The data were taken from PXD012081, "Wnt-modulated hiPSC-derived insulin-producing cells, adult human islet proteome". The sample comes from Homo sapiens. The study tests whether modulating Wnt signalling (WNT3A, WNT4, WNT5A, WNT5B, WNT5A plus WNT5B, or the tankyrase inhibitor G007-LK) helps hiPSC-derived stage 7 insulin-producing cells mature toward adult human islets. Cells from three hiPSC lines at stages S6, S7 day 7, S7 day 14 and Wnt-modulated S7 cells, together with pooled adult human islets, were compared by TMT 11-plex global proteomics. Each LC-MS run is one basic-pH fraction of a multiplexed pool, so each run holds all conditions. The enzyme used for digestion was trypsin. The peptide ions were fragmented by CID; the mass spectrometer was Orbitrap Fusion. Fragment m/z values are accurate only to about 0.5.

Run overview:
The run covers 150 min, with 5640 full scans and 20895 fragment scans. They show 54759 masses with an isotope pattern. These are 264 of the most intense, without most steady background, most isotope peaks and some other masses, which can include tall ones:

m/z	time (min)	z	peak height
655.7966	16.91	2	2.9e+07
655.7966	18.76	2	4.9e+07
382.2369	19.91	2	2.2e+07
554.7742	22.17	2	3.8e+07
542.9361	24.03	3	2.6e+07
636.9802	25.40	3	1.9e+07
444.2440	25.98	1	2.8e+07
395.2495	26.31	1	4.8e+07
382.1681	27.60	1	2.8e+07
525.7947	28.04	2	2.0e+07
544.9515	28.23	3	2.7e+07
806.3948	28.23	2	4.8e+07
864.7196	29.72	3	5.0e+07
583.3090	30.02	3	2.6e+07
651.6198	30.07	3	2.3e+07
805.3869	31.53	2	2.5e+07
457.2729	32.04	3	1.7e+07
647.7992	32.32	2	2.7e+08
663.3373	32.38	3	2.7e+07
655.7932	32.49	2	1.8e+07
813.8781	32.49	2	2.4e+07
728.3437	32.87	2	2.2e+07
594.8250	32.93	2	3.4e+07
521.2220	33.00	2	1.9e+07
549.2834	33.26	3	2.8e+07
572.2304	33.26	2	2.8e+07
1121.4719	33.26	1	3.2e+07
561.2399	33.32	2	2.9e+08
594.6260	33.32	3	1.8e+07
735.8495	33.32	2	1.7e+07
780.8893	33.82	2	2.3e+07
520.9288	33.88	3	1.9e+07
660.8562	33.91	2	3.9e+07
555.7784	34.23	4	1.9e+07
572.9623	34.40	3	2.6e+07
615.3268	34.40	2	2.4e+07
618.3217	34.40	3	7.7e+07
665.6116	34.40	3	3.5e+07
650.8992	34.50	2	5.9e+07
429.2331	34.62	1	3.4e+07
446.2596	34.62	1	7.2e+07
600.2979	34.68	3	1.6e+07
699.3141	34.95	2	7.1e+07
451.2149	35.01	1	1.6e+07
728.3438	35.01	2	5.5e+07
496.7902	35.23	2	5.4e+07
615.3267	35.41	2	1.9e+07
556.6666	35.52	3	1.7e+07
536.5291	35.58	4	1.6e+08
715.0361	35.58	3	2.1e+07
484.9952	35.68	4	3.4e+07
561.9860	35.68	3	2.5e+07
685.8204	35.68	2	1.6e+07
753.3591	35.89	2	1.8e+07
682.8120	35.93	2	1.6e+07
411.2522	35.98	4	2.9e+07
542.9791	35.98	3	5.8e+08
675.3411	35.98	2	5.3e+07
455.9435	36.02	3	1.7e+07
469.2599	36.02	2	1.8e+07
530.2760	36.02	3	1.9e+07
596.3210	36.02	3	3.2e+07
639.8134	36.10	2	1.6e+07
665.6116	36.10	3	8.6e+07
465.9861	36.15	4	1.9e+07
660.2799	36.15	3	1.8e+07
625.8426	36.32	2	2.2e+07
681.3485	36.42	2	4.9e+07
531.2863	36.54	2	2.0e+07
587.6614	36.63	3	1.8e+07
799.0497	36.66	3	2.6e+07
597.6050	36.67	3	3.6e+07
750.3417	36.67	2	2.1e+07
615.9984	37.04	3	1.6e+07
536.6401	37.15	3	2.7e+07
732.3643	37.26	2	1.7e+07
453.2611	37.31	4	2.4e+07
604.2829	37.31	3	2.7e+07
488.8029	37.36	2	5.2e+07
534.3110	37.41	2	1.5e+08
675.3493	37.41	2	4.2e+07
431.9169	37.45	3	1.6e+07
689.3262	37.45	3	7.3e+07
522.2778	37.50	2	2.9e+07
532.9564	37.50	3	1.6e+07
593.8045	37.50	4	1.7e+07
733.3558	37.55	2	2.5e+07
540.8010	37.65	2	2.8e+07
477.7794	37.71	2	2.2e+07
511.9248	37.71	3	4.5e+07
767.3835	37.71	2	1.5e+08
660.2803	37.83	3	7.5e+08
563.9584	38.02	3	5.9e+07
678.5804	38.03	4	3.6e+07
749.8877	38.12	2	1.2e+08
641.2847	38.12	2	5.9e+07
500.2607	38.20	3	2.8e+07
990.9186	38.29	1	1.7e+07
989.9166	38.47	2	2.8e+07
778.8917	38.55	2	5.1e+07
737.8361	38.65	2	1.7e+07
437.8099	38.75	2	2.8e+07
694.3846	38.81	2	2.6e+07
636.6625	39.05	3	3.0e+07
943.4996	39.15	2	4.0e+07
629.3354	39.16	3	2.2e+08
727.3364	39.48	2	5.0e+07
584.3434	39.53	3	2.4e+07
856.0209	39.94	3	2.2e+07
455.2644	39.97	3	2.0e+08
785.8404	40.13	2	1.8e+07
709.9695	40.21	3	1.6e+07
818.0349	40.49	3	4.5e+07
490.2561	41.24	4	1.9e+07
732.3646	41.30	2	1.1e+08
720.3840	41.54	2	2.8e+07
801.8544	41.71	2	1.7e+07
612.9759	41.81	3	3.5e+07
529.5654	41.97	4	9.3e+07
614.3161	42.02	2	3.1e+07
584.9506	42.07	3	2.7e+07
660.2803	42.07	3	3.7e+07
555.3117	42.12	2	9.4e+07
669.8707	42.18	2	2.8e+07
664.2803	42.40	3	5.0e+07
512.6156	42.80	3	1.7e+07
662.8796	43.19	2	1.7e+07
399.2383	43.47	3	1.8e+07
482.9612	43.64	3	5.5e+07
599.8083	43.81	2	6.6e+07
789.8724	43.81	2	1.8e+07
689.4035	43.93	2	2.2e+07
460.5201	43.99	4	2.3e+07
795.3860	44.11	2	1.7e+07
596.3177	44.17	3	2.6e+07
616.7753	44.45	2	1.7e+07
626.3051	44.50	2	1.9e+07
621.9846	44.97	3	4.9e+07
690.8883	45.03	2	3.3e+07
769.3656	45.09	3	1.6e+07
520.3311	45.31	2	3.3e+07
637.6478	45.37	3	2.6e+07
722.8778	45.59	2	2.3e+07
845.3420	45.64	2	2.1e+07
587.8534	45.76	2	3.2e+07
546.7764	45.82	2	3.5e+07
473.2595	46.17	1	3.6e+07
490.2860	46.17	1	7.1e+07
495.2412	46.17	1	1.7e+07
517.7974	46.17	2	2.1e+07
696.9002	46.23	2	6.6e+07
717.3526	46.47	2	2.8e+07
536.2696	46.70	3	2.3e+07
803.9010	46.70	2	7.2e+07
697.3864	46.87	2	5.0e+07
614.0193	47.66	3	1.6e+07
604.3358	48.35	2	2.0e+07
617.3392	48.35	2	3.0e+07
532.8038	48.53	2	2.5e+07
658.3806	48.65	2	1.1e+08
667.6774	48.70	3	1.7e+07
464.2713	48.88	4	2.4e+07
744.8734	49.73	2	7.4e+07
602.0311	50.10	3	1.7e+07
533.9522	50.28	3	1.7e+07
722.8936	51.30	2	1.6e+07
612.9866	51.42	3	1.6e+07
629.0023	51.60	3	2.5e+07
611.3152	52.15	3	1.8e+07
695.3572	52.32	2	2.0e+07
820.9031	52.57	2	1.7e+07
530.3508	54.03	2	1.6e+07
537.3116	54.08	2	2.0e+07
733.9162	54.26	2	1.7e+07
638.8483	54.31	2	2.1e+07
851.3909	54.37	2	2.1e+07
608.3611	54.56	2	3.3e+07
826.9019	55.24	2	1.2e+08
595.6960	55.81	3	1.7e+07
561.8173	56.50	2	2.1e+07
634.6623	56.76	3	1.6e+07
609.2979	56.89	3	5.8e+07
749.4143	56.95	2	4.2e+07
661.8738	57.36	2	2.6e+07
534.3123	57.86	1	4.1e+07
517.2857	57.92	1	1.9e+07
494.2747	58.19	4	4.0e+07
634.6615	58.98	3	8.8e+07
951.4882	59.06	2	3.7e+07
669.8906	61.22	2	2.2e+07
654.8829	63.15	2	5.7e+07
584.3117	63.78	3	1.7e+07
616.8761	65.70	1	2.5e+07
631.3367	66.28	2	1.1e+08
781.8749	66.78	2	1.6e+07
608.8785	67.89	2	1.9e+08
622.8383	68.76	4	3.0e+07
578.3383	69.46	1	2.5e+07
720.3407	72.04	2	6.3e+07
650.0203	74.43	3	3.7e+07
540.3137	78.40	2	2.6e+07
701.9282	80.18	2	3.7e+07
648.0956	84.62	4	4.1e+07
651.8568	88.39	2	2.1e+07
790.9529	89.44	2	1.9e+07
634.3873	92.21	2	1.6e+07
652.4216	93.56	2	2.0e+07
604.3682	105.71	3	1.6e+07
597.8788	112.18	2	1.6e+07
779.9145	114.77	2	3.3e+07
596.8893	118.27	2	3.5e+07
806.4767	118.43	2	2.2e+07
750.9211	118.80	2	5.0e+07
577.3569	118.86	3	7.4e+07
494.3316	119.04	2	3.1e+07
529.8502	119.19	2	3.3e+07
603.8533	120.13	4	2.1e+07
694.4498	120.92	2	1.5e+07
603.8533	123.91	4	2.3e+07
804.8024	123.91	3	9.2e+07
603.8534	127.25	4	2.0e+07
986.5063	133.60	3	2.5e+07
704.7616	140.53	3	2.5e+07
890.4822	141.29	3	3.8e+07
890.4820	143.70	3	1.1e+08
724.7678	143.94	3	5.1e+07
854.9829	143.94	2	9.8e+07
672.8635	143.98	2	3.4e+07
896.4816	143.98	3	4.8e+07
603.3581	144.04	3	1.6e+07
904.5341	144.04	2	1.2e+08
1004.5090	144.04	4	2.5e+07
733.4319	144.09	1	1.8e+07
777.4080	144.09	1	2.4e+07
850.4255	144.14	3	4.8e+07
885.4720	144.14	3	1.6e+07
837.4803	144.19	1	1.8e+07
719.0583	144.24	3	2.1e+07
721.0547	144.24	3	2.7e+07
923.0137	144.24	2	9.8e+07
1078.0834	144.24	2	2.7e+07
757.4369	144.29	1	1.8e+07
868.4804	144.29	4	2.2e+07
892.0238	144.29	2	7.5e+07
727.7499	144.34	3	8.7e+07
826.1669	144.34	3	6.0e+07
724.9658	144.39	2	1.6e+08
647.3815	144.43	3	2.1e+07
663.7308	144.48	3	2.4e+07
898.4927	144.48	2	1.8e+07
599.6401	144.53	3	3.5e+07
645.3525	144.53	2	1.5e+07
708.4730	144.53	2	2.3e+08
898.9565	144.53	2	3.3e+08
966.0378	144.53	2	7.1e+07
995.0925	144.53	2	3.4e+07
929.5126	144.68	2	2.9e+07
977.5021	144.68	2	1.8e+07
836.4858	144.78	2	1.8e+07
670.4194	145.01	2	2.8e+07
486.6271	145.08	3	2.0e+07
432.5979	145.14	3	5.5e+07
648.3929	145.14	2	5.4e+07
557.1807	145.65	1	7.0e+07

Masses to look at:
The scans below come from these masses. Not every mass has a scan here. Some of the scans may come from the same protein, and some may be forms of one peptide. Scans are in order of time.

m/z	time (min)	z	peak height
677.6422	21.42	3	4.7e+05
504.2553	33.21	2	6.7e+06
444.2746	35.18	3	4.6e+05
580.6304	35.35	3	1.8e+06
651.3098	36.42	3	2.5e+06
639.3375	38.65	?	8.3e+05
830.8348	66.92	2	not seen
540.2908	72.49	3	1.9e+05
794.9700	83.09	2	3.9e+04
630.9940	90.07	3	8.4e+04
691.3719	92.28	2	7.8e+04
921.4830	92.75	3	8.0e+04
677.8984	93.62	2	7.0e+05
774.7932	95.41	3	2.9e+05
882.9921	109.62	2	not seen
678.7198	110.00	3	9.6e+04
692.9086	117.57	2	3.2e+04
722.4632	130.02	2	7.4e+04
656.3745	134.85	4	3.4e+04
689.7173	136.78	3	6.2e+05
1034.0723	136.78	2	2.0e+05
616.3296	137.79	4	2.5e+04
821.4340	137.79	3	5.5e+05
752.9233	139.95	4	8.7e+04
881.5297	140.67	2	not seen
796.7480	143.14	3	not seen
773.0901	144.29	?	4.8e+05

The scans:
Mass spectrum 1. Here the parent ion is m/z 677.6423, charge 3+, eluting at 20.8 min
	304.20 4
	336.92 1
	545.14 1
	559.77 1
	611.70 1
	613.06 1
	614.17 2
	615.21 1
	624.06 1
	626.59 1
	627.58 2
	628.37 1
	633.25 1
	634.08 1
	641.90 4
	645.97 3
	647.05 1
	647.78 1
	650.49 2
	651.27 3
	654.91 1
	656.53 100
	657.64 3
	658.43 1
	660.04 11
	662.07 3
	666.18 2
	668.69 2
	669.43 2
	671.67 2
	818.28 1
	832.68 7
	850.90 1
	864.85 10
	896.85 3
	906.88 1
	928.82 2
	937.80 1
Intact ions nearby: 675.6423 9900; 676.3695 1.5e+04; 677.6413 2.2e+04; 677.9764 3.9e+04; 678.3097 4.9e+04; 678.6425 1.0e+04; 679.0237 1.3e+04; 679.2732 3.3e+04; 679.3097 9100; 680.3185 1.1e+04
Candidates, best first:
  [TMT6plex]-EQQVYC[Carbamidomethyl]EEM[Oxidation]REER: 0.90
Peak identities: 304.20 = y2 | 650.49 = y9-H2O++ | 864.85 = b11++ | 928.82 = b12++

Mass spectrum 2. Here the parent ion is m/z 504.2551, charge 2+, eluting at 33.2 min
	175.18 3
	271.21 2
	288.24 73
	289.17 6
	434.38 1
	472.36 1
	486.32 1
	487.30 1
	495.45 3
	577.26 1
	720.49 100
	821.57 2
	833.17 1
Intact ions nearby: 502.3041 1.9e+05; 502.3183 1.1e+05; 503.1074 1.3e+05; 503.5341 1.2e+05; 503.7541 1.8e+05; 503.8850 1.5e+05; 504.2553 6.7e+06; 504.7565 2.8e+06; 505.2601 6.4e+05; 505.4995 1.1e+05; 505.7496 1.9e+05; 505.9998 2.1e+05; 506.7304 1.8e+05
Candidates, best first:
  [Acetyl]-M[Oxidation]VVMNSLR: 0.75
  [Acetyl]-MVVM[Oxidation]NSLR: 0.15
The site of the modification is ambiguous.
Peak identities for the first candidate: 175.18 = y1 | 288.24 = y2 | 289.17 = b2 | 495.45 = precursor-H2O++ | 720.49 = b6

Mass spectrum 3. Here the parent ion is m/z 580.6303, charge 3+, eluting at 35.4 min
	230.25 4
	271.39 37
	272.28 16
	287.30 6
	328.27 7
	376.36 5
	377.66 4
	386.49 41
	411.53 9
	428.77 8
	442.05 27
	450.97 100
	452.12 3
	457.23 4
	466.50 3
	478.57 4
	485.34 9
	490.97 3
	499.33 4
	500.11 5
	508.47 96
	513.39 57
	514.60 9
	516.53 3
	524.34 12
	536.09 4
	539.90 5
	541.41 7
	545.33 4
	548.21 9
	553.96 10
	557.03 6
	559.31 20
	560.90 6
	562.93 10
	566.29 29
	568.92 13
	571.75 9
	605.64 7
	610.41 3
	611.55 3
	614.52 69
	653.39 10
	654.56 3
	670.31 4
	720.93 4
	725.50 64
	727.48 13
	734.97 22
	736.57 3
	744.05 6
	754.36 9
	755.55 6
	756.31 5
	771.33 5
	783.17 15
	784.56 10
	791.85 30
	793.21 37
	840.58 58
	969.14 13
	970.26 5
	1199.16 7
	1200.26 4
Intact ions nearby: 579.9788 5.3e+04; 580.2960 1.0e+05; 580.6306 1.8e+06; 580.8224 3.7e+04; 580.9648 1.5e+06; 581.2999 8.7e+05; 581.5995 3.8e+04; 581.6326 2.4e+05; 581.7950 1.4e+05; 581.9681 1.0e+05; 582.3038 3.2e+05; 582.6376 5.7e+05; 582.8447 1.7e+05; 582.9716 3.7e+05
Candidates, best first:
  [TMT6plex]-GPEPDDETELRPR: 0.99
Peak identities: 271.39 = y4++ | 272.28 = y2 | 287.30 = b1 | 386.49 = y6++ | 442.05 = y7-H2O++ | 450.97 = y7++ | 485.34 = a3 or b7++ | 499.33 = y8-H2O++ | 508.47 = y8++ | 513.39 = b3 | 524.34 = y4-NH3 | 541.41 = y4 | 610.41 = b4 | 614.52 = y10++ | 653.39 = y5-NH3 | 654.56 = y5-NH3 13C | 725.50 = b5 | 727.48 = y12++ | 734.97 = b11++ | 840.58 = b6

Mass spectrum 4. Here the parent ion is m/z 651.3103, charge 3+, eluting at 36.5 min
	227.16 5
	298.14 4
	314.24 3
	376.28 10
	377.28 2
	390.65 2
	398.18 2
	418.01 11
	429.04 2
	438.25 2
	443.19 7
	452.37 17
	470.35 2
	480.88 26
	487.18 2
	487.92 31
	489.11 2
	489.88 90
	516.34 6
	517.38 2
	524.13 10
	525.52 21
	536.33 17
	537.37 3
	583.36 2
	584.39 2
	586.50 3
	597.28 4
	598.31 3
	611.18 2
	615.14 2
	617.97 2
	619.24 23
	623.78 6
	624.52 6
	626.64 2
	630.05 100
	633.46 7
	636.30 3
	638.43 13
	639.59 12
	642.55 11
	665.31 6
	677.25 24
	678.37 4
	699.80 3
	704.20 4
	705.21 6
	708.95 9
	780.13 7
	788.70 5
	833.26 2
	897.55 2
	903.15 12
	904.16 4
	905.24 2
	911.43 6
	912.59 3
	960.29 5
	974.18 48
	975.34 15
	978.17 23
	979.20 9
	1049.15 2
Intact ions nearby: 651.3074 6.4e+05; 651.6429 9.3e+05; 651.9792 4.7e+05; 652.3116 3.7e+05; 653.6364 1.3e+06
Candidates, best first:
  [TMT6plex]-EGTC[Carbamidomethyl]PEAPTDEC[Carbamidomethyl]K[TMT6plex]: 0.99
Peak identities: 376.28 = y1 | 377.28 = y1 13C | 452.37 = b6++ | 487.92 = b7++ | 489.88 = y6++ | 525.52 = y7++ | 536.33 = b8++ or y2 | 638.43 = y9++ | 665.31 = y3 | 677.25 = b4 | 678.37 = b4 13C | 708.95 = b11++ or y10-H2O++ | 780.13 = y4 | 903.15 = b6 | 904.16 = b6 13C | 974.18 = b7 | 975.34 = b7 13C | 978.17 = y6 | 979.20 = y6 13C

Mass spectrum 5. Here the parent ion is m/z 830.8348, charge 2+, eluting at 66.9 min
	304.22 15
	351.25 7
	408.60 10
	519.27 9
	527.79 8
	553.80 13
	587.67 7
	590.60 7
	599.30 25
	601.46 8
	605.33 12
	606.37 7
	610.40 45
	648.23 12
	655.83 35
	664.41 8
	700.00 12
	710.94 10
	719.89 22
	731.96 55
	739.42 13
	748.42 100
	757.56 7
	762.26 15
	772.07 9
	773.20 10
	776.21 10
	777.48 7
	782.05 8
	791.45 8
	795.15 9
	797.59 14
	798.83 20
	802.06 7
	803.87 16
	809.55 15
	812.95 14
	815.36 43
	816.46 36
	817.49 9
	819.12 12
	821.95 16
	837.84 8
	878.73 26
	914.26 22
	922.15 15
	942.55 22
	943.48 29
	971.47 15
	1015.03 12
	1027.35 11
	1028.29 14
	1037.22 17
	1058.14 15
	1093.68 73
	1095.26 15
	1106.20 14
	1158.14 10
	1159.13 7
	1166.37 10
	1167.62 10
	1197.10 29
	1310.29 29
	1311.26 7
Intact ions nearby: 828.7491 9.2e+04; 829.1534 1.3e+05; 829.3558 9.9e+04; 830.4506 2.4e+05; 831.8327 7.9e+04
Candidates, best first:
  [TMT6plex]-EC[Carbamidomethyl]ENC[Carbamidomethyl]DC[Carbamidomethyl]LQGF: 0.90
Peak identities: 351.25 = y3 | 519.27 = b2 | 648.23 = b3 | 762.26 = b4 | 821.95 = precursor-H2O++ | 922.15 = b5 | 1037.22 = b6 | 1197.10 = b7 | 1310.29 = b8 | 1311.26 = b8 13C

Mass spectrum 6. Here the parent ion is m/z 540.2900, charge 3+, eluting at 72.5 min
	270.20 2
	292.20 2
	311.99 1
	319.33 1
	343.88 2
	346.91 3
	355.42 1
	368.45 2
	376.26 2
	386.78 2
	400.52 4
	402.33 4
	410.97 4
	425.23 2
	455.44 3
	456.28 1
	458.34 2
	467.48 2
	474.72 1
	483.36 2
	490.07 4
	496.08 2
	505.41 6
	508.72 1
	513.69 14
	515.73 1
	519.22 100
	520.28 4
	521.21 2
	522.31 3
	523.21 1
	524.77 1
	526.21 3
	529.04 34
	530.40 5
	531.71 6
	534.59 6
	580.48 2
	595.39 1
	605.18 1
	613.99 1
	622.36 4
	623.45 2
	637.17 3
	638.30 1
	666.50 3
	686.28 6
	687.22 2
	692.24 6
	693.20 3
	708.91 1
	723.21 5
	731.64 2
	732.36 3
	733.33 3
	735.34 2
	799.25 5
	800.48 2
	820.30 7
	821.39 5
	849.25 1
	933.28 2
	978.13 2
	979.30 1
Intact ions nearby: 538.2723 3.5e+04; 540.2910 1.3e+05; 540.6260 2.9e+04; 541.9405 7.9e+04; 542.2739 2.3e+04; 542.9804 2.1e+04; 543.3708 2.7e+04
Candidates, best first:
  [TMT6plex]-DIAYQLM[Oxidation]HNIR: 0.99
Peak identities: 529.04 = b3 | 686.28 = y5 | 687.22 = y5 13C | 692.24 = b4 | 693.20 = b4 13C | 799.25 = y6 | 820.30 = b5 | 821.39 = b5 13C

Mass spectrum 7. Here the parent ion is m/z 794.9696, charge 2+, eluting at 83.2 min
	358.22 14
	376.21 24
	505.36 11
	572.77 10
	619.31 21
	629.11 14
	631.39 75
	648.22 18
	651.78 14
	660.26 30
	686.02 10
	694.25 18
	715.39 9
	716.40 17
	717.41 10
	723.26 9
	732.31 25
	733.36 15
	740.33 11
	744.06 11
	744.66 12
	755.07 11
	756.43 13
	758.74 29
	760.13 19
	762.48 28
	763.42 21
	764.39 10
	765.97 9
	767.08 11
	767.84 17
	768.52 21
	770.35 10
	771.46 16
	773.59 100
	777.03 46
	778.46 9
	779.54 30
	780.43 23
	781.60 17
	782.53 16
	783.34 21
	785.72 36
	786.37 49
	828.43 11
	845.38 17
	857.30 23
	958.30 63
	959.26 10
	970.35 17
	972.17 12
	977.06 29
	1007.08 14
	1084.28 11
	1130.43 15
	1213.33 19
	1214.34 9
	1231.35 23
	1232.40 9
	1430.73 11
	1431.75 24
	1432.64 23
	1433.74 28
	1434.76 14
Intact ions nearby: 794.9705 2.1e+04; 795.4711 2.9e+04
Candidates, best first:
  [TMT6plex]-QTGDLLLNEK[TMT6plex]: 0.50
  [TMT6plex]-QTGDLLINEK[TMT6plex]: 0.50
Leucine and isoleucine cannot be told apart here.
Peak identities for the first candidate: 358.22 = b1 | 376.21 = y1 | 505.36 = y2 | 619.31 = y3 | 631.39 = b4 | 732.31 = y4 | 733.36 = y4 13C | 785.72 = precursor-H2O++ | 845.38 = y5 | 857.30 = b6 | 958.30 = y6 | 959.26 = y6 13C | 970.35 = b7 | 1084.28 = b8 | 1130.43 = y8 | 1213.33 = b9 | 1214.34 = b9 13C

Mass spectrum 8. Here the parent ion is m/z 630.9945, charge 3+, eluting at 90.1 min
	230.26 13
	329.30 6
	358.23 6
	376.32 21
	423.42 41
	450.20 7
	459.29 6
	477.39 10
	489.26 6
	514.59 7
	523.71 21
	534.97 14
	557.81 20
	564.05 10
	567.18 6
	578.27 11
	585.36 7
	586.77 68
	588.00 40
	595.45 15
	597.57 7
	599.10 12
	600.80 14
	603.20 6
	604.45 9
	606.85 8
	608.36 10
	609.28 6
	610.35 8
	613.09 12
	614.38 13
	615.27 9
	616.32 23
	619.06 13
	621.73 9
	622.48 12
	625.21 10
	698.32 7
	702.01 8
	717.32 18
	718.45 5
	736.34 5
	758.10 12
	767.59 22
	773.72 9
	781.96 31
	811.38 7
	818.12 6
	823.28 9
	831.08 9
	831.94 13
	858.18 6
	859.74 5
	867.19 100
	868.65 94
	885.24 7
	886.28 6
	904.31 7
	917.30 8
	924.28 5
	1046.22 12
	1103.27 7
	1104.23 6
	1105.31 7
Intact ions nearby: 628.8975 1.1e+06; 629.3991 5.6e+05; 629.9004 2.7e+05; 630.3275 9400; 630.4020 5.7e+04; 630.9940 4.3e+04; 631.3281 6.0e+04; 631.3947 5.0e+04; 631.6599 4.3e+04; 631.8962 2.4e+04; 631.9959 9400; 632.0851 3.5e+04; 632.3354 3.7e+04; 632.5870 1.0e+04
Candidates, best first:
  [TMT6plex]-VC[Carbamidomethyl]VETVESGAMTK[TMT6plex] with a sodium ion in place of a proton (+21.982 Da); the site is not settled: 0.90
Peak identities: 329.30 = b1 | 358.23 = y1-H2O | 376.32 = y1 | 450.20 = b6-H2O++ | 477.39 = y2 | 489.26 = b2 | 534.97 = b7++ | 578.27 = b8++ | 606.85 = b9++ | 608.36 = y3 | 625.21 = precursor-H2O+++ | 702.01 = y11++ | 717.32 = b4 | 736.34 = y5 | 781.96 = y12++ | 823.28 = y6 | 917.30 = b6

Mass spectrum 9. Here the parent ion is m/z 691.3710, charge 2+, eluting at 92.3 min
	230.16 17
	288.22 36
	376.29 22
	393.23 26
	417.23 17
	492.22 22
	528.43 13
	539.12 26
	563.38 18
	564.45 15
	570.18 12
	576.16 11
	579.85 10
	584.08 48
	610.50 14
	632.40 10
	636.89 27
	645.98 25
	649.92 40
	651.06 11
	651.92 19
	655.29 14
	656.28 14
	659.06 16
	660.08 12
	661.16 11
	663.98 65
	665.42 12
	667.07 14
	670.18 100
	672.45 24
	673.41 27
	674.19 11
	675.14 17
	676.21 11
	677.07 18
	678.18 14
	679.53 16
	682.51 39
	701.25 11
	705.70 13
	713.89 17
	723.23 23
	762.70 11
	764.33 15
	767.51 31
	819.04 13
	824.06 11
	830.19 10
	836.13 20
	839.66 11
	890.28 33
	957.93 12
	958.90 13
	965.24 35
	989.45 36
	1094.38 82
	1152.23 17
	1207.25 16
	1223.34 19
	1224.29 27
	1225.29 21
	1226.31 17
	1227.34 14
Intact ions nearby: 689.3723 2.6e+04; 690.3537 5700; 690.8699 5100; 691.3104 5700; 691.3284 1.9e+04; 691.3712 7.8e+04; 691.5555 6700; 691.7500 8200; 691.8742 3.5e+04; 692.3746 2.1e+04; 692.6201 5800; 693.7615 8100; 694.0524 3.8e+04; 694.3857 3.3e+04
Candidates, best first:
  [TMT6plex]-YVAC[Carbamidomethyl]LEELR: 0.99
Peak identities: 288.22 = y2 | 393.23 = b1 | 417.23 = y3 | 492.22 = b2 | 563.38 = b3 | 659.06 = y5 | 682.51 = precursor-H2O++ | 723.23 = b4 | 890.28 = y7 | 965.24 = b6 | 989.45 = y8 | 1094.38 = b7

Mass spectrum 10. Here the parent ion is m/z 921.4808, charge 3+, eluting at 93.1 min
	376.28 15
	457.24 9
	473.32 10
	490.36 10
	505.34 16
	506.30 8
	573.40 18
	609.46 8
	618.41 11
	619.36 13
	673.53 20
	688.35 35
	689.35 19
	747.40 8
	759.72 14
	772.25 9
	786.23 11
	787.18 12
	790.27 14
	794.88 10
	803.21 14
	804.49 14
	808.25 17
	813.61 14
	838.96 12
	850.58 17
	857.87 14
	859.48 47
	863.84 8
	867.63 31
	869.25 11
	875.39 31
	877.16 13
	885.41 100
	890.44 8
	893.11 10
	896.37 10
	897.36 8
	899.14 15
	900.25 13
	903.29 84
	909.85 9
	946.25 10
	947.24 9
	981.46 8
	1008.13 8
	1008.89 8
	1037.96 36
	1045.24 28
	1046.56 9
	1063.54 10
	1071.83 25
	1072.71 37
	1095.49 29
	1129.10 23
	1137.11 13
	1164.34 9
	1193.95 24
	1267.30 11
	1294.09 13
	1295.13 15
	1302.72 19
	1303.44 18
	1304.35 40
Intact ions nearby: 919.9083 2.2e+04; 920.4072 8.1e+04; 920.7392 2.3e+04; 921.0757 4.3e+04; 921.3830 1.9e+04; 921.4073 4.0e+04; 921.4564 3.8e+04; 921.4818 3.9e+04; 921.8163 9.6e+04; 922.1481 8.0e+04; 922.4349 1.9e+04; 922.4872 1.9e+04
Candidates, best first:
  [TMT6plex]-DLDDIEDENEQLK[TMT6plex]QENK[TMT6plex]: 0.99
Peak identities: 376.28 = y1 | 473.32 = y2-NH3 | 490.36 = y2 | 573.40 = b3 | 609.46 = y6++ | 619.36 = y3 | 673.53 = y7++ | 688.35 = b4 | 689.35 = b4 13C | 747.40 = y4 | 794.88 = y9++ | 859.48 = y10++ | 981.46 = y12++ | 1008.89 = b13++ | 1037.96 = y13++ | 1072.71 = b14++ | 1095.49 = y14++ | 1137.11 = b15++ | 1193.95 = b16++

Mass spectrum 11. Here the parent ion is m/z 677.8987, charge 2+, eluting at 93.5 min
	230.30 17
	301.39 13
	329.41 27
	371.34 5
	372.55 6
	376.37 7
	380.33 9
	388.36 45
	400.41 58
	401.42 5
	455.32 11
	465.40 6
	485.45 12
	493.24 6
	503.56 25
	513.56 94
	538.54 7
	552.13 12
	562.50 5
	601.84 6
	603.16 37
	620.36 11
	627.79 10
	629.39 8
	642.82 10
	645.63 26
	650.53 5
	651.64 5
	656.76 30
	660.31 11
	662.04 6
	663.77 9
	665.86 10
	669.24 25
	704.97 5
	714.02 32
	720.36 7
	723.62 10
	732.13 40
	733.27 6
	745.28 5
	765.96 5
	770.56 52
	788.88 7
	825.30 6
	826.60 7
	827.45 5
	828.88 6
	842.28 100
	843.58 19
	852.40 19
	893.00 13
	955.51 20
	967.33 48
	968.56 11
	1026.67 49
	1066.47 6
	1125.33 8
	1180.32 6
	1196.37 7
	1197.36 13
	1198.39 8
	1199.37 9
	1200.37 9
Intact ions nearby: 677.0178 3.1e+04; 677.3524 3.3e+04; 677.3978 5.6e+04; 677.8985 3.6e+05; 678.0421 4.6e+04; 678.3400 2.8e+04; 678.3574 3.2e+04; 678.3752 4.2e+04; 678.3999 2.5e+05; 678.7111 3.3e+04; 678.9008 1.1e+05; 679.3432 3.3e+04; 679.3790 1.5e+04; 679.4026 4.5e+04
Candidates, best first:
  [TMT6plex]-VAIPIEDVNR: 0.99
Peak identities: 301.39 = a1 | 329.41 = b1 | 371.34 = y3-NH3 | 372.55 = a2 | 388.36 = y3 | 400.41 = b2 | 401.42 = b2 13C | 485.45 = a3 | 503.56 = y4 | 513.56 = b3 | 669.24 = precursor-H2O++ | 723.62 = b5 | 842.28 = y7 | 955.51 = y8 | 1026.67 = y9

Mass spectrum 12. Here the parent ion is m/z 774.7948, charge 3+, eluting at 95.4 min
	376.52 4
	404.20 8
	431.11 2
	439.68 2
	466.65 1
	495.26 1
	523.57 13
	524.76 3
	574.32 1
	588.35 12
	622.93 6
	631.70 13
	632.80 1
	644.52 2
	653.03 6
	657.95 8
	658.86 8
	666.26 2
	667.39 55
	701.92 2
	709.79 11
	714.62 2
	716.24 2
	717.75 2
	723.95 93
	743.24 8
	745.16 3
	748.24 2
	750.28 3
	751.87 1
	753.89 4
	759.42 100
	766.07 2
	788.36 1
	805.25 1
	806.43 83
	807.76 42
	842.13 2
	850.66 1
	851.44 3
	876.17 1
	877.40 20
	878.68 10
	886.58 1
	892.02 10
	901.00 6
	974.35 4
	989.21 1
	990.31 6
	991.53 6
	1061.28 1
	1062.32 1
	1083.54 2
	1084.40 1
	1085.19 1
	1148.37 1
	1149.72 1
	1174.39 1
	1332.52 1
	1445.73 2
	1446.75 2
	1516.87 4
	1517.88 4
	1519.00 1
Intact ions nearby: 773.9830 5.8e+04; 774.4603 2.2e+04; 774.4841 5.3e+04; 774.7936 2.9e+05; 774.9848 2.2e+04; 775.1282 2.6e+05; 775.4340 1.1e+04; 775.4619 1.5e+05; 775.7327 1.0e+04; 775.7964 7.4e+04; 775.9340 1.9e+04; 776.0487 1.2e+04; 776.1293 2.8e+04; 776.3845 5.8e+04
Candidates, best first:
  [TMT6plex]-K[TMT6plex]TTAAGGESALAPSVFK[TMT6plex]: 0.99
Peak identities: 376.52 = y1 | 439.68 = y6++ | 523.57 = y2 or b7++ | 631.70 = b9++ | 657.95 = b10-H2O++ | 709.79 = y4 | 714.62 = b11-H2O++ | 759.42 = b12++ | 806.43 = y5 | 807.76 = b13++ | 851.44 = b14++ | 877.40 = y6 | 974.35 = b16++

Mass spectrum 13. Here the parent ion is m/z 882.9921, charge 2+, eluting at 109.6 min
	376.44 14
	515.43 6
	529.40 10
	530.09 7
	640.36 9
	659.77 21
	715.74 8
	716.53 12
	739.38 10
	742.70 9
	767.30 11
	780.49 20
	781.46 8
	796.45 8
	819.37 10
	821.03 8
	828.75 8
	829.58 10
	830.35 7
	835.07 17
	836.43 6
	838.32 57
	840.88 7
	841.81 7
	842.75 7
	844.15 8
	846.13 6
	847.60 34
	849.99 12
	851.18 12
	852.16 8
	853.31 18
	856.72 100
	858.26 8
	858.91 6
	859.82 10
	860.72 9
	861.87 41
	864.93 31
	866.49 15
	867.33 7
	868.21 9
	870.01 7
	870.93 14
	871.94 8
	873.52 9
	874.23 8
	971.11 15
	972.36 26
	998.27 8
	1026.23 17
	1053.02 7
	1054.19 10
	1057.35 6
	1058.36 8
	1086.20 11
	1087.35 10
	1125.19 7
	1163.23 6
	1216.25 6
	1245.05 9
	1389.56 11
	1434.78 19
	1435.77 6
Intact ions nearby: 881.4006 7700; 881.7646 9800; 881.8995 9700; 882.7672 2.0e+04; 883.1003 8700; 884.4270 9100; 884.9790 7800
Candidates, best first:
  [TMT6plex]-TPVLVGSDEFDK[TMT6plex]: 0.90
Peak identities: 640.36 = b4 | 739.38 = b5 | 767.30 = y4 | 796.45 = b6 | 1026.23 = y7 | 1389.56 = b11 | 1434.78 = y11 | 1435.77 = y11 13C

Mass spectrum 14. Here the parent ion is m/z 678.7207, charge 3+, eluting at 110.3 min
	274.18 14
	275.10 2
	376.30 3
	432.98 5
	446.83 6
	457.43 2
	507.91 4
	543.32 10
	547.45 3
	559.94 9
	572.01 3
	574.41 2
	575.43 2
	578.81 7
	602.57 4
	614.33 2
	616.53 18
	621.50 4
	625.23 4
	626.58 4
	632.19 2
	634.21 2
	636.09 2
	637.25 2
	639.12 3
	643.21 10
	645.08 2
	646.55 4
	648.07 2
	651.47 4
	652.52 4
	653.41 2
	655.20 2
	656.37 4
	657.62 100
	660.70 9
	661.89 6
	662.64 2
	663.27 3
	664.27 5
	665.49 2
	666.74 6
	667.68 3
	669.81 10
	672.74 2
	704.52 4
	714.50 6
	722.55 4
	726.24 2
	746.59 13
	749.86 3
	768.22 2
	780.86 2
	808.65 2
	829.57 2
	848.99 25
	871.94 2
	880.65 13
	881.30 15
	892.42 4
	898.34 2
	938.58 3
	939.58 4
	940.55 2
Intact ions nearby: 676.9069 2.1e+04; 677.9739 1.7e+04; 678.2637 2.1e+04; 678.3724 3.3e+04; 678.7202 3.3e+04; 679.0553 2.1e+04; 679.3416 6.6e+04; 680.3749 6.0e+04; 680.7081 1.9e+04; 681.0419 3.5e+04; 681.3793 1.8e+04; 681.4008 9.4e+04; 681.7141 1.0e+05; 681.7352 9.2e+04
Candidates, best first:
  [TMT6plex]-K[TMT6plex]TGFPEIIM[Oxidation]PGDVR: 0.95
Peak identities: 274.18 = y2 | 543.32 = y5 | 559.94 = b6++ | 572.01 = y10++ | 616.53 = b7++ | 746.59 = b9++ | 881.30 = b12++ | 892.42 = b4

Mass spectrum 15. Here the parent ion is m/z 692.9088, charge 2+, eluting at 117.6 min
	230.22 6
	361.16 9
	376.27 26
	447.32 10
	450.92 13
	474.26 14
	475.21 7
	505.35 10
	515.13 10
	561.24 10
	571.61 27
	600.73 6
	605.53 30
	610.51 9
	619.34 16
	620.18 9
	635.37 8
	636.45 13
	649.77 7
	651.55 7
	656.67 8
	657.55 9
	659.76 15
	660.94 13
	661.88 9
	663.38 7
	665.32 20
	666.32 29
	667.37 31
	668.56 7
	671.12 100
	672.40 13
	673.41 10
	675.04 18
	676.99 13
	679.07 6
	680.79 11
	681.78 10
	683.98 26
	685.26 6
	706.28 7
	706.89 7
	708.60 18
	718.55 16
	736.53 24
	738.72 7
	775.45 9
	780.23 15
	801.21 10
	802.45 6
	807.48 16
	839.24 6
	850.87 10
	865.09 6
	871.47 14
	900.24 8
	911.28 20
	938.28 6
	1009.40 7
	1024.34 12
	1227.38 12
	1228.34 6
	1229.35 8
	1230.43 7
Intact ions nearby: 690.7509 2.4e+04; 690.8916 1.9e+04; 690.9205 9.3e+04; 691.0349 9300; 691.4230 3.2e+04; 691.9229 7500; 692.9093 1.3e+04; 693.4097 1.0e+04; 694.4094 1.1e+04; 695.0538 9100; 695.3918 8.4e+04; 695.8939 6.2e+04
Candidates, best first:
  [TMT6plex]-MIMLGYAK[TMT6plex]: 0.99
Peak identities: 361.16 = b1 | 376.27 = y1 | 447.32 = y2 | 474.26 = b2 | 605.53 = b3 | 610.51 = y3 | 667.37 = y4 | 668.56 = y4 13C | 683.98 = precursor-H2O++ | 718.55 = b4 | 775.45 = b5 | 780.23 = y5 | 911.28 = y6 | 938.28 = b6 | 1009.40 = b7 | 1024.34 = y7

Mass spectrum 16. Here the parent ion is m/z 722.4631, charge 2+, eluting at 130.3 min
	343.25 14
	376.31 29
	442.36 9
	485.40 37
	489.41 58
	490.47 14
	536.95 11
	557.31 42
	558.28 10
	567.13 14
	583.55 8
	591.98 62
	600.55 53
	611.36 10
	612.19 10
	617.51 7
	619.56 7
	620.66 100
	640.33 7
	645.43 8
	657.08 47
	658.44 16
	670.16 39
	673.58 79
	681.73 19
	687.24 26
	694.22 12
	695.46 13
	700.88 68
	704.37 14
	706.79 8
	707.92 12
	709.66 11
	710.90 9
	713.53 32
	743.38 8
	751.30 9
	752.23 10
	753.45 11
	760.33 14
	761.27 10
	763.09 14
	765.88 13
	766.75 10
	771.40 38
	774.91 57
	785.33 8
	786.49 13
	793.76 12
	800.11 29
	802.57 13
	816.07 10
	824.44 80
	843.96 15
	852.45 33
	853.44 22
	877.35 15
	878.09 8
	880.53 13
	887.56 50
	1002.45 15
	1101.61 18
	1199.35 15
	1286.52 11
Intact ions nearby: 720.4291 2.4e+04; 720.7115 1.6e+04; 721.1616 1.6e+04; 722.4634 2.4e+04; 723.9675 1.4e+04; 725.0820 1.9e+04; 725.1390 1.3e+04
Candidates, best first:
  [TMT6plex]-LVDTLPSIK[TMT6plex]: 0.99
Peak identities: 343.25 = b1 | 376.31 = y1 | 442.36 = b2 | 489.41 = y2 | 490.47 = y2 13C | 557.31 = b3 | 558.28 = b3 13C | 640.33 = b4-H2O | 658.44 = b4 | 673.58 = y4 | 713.53 = precursor-H2O++ | 743.38 = a5 | 753.45 = b5-H2O | 771.40 = b5 | 786.49 = y5 | 887.56 = y6 | 1101.61 = y8

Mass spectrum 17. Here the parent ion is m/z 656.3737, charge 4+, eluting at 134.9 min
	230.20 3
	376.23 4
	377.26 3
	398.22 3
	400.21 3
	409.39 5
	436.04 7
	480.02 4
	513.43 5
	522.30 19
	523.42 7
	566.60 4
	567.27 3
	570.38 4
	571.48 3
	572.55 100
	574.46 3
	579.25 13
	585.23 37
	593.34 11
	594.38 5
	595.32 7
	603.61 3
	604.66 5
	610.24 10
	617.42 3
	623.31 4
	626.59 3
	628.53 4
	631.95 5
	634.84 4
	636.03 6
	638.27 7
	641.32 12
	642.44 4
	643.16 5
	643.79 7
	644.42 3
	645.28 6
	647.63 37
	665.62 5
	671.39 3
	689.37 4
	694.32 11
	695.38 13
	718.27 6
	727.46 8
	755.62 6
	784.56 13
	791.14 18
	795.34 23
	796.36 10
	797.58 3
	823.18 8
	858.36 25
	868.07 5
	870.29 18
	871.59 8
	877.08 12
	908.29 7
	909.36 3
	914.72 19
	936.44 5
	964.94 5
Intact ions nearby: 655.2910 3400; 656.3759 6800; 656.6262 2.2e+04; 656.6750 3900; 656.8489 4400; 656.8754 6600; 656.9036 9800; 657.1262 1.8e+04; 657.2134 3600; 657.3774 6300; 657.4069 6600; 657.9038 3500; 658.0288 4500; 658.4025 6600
Candidates, best first:
  [TMT6plex]-AVLGANDPEK[TMT6plex]NFLTTAIRPH: 0.99
Peak identities: 400.21 = b2 | 513.43 = b3 | 522.30 = y4 | 523.42 = y4 13C | 570.38 = b4 | 585.23 = y10++ | 593.34 = y5 | 594.38 = y5 13C | 641.32 = b5 | 642.44 = b5 13C | 694.32 = y6 | 784.56 = b11++ | 795.34 = y7 | 796.36 = y7 13C | 858.36 = b12++ | 870.29 = b7 | 877.08 = y13++ | 914.72 = b13++ | 964.94 = b14++

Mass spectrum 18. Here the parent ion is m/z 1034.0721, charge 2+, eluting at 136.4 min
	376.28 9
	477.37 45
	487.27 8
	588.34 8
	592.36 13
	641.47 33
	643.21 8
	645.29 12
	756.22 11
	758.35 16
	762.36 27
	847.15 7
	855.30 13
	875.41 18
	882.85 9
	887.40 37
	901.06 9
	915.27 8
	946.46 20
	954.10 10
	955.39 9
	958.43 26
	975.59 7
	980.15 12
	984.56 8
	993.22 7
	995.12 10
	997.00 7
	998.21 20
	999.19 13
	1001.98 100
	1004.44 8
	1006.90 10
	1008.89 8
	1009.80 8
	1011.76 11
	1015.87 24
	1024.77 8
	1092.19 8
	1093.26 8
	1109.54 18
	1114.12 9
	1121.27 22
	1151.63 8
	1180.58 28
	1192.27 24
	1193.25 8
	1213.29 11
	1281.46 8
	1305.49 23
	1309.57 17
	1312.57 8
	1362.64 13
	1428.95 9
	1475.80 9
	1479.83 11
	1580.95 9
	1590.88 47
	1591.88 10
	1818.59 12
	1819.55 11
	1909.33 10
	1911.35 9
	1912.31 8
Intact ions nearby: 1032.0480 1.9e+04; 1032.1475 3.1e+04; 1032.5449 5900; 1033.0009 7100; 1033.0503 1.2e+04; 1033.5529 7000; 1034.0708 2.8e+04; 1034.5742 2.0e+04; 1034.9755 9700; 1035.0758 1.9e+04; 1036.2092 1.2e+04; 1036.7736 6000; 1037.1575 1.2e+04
Candidates, best first:
  [TMT6plex]-EQTGLEAYALGLDTK[TMT6plex]: 0.99
Peak identities: 376.28 = y1 | 477.37 = y2 | 487.27 = b2 | 588.34 = b3 | 592.36 = y3 | 645.29 = b4 | 758.35 = b5 | 762.36 = y5 | 875.41 = y6 | 887.40 = b6 | 946.46 = y7 | 958.43 = b7 | 1109.54 = y8 | 1180.58 = y9 | 1305.49 = b10 | 1309.57 = y10 | 1362.64 = b11 | 1475.80 = b12 | 1479.83 = y12 | 1590.88 = b13 | 1591.88 = b13 13C

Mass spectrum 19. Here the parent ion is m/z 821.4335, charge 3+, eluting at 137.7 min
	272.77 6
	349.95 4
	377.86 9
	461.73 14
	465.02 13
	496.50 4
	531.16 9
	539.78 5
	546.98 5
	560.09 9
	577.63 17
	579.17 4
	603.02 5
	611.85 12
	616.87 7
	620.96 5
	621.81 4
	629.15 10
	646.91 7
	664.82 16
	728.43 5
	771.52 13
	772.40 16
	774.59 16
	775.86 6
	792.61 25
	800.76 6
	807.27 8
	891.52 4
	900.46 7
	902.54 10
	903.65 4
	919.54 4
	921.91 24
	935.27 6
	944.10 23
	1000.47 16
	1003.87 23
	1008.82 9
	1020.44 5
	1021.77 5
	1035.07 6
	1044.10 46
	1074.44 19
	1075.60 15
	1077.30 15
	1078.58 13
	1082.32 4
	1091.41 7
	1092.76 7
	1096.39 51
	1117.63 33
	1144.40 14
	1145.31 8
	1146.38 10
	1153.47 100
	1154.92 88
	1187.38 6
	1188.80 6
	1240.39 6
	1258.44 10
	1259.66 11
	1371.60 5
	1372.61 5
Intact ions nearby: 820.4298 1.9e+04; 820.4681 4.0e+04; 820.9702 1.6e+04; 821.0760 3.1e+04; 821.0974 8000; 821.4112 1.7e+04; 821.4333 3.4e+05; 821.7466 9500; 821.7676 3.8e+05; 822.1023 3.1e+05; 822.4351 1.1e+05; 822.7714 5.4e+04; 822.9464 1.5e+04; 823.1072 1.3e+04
Candidates, best first:
  [TMT6plex]-FSLSQESSYIATQYSLRPR: 0.99
Peak identities: 461.73 = b6++ | 577.63 = b3 | 603.02 = y10++ | 664.82 = b4 | 771.52 = y13++ | 774.59 = b5-H2O or y6-NH3 | 792.61 = b5 | 900.46 = y15++ | 921.91 = b6 | 1000.47 = y17++ | 1003.87 = y8-NH3 | 1008.82 = b7 | 1096.39 = b17++

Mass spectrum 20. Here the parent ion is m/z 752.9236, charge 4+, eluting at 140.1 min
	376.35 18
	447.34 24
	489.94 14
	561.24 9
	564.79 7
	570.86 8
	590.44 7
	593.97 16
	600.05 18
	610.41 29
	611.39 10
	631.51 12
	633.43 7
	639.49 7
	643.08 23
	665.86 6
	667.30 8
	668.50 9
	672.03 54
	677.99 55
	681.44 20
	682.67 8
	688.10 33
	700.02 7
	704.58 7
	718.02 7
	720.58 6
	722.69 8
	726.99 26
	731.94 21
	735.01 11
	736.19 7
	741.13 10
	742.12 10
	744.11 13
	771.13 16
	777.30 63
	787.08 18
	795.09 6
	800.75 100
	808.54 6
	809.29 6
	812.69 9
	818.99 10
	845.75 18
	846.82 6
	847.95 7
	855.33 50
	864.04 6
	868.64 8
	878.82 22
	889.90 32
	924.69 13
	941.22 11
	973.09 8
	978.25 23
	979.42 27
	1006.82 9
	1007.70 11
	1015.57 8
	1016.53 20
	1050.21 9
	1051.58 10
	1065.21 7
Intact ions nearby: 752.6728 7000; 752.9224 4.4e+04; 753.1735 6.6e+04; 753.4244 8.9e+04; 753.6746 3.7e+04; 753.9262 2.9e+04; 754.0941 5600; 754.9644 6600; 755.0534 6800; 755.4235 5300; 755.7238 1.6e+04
Candidates, best first:
  [TMT6plex]-FIVGK[TMT6plex]EEIPTHSFSPEAAYAK[TMT6plex]: 0.99
Peak identities: 376.35 = y1 | 447.34 = y2 | 489.94 = y7++ | 610.41 = y3 | 611.39 = y3 13C | 631.51 = b7++ | 677.99 = b14+++ | 681.44 = y4 | 688.10 = b8++ | 787.08 = b10++ | 800.75 = b18+++ | 855.33 = b11++

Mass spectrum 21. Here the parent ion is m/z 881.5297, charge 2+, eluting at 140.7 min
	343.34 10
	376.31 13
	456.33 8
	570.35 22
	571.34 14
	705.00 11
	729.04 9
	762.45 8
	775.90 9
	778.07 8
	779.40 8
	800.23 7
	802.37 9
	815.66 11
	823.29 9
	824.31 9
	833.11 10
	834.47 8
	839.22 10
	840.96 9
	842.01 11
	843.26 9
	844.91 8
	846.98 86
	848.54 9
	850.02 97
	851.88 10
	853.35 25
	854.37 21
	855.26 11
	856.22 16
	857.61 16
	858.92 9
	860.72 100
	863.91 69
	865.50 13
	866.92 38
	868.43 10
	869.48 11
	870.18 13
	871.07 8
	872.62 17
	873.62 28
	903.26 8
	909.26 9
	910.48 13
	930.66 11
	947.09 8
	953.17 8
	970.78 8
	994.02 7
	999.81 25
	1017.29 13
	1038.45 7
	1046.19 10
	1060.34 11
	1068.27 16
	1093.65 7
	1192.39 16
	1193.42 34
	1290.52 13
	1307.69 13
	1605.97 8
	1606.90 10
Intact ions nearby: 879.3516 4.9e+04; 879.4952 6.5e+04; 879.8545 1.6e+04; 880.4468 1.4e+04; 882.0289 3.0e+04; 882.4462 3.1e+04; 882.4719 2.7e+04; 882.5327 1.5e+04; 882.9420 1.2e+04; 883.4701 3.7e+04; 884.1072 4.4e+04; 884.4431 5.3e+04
Candidates, best first:
  [TMT6plex]-LLNPGEYVVTAK[TMT6plex]: 0.90
Peak identities: 343.34 = b1 | 376.31 = y1 | 456.33 = b2 | 570.35 = b3 | 853.35 = b6 | 872.62 = precursor-H2O++ | 909.26 = y6 | 1038.45 = y7 | 1192.39 = y9

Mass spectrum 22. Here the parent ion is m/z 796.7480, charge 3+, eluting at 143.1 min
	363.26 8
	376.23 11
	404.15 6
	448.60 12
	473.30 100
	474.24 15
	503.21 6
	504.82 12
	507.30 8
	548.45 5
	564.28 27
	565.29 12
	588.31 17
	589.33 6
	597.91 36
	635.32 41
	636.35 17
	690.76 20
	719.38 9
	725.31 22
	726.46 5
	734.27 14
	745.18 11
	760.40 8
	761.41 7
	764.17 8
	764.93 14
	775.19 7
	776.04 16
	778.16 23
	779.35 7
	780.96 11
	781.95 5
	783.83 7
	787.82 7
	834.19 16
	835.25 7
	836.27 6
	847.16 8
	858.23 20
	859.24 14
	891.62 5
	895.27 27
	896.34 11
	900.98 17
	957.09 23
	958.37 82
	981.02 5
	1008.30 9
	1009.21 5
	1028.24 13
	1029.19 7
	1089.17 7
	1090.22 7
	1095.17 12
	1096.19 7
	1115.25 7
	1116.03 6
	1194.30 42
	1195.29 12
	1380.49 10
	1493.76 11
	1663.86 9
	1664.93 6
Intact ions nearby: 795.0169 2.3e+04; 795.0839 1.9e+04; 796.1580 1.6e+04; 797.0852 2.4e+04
Candidates, best first:
  [TMT6plex]-ESGTDDFNVWIGLHDPK[TMT6plex]: 0.99
Peak identities: 363.26 = y4++ | 376.23 = y1 | 473.30 = y2 | 474.24 = y2 13C | 503.21 = b3 | 504.82 = y7++ | 588.31 = y3 | 589.33 = y3 13C | 597.91 = y8++ or b9++ | 690.76 = b10++ | 719.38 = b5 | 725.31 = y4 | 726.46 = y4 13C | 776.04 = b12++ | 778.16 = y11++ | 834.19 = b6 | 895.27 = y6 | 896.34 = y6 13C | 900.98 = b14++ | 958.37 = b15++ | 1008.30 = y7 | 1009.21 = y7 13C | 1095.17 = b8 | 1096.19 = b8 13C | 1194.30 = b9 or y8 | 1380.49 = b10 | 1493.76 = b11 | 1663.86 = b13 | 1664.93 = b13 13C

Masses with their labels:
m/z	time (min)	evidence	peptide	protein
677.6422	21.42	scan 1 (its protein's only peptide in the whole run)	[TMT6plex]-EQQVYC[Carbamidomethyl]EEM[Oxidation]REER	MFN2 (rests on one peptide)
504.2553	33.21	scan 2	[Acetyl]-M[Oxidation]VVMNSLR (site uncertain)	CA5B
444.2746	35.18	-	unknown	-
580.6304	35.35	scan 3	[TMT6plex]-GPEPDDETELRPR	EIF2AK3
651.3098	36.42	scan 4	[TMT6plex]-EGTC[Carbamidomethyl]PEAPTDEC[Carbamidomethyl]K[TMT6plex]	TF
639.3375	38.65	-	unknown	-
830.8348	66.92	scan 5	[TMT6plex]-EC[Carbamidomethyl]ENC[Carbamidomethyl]DC[Carbamidomethyl]LQGF	TUBB3
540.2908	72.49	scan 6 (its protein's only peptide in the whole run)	[TMT6plex]-DIAYQLM[Oxidation]HNIR	ALPL (rests on one peptide)
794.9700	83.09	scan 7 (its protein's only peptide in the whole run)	[TMT6plex]-QTGDLLLNEK[TMT6plex] (I or L uncertain)	PCDHB16 (or a close relative) (rests on one peptide)
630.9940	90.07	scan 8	[TMT6plex]-VC[Carbamidomethyl]VETVESGAMTK[TMT6plex] with a sodium ion in place of a proton (+21.982 Da) (unlocalised)	IDH2
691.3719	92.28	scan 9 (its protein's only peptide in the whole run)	[TMT6plex]-YVAC[Carbamidomethyl]LEELR	ITPKC (rests on one peptide)
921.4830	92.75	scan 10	[TMT6plex]-DLDDIEDENEQLK[TMT6plex]QENK[TMT6plex]	PAWR
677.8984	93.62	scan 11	[TMT6plex]-VAIPIEDVNR	DOCK1
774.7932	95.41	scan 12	[TMT6plex]-K[TMT6plex]TTAAGGESALAPSVFK[TMT6plex]	MAP2
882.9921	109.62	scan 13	[TMT6plex]-TPVLVGSDEFDK[TMT6plex]	EIF2AK3
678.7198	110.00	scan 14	[TMT6plex]-K[TMT6plex]TGFPEIIM[Oxidation]PGDVR	DOCK1
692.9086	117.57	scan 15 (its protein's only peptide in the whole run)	[TMT6plex]-MIMLGYAK[TMT6plex]	ADAMTS3 (rests on one peptide)
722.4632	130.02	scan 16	[TMT6plex]-LVDTLPSIK[TMT6plex]	CA5B
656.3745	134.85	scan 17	[TMT6plex]-AVLGANDPEK[TMT6plex]NFLTTAIRPH	NSDHL
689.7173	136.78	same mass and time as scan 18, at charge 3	[TMT6plex]-EQTGLEAYALGLDTK[TMT6plex]	LSS
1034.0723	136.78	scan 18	[TMT6plex]-EQTGLEAYALGLDTK[TMT6plex]	LSS
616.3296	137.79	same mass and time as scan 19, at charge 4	[TMT6plex]-FSLSQESSYIATQYSLRPR	LBR
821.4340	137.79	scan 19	[TMT6plex]-FSLSQESSYIATQYSLRPR	LBR
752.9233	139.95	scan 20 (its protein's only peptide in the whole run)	[TMT6plex]-FIVGK[TMT6plex]EEIPTHSFSPEAAYAK[TMT6plex]	TMEM135 (rests on one peptide)
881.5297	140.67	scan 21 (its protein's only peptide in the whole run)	[TMT6plex]-LLNPGEYVVTAK[TMT6plex]	CPXM2 (rests on one peptide)
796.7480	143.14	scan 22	[TMT6plex]-ESGTDDFNVWIGLHDPK[TMT6plex]	REG1A
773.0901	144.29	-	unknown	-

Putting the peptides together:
- Scans 2 and 16: 2 peptides of Carbonic anhydrase 5B, mitochondrial (CA5B, Q9Y2D0). These scans cover residues 1-8 and 196-204 of its 317 residues.
- Scans 3 and 13: 2 peptides of Eukaryotic translation initiation factor 2-alpha kinase 3 (EIF2AK3, Q9NZJ5). These scans cover residues 89-101 and 441-452 of its 1116 residues.
- Scans 11 and 14: 2 peptides of Dedicator of cytokinesis protein 1 (DOCK1, Q14185). These scans cover residues 412-425 and 497-506 of its 1865 residues.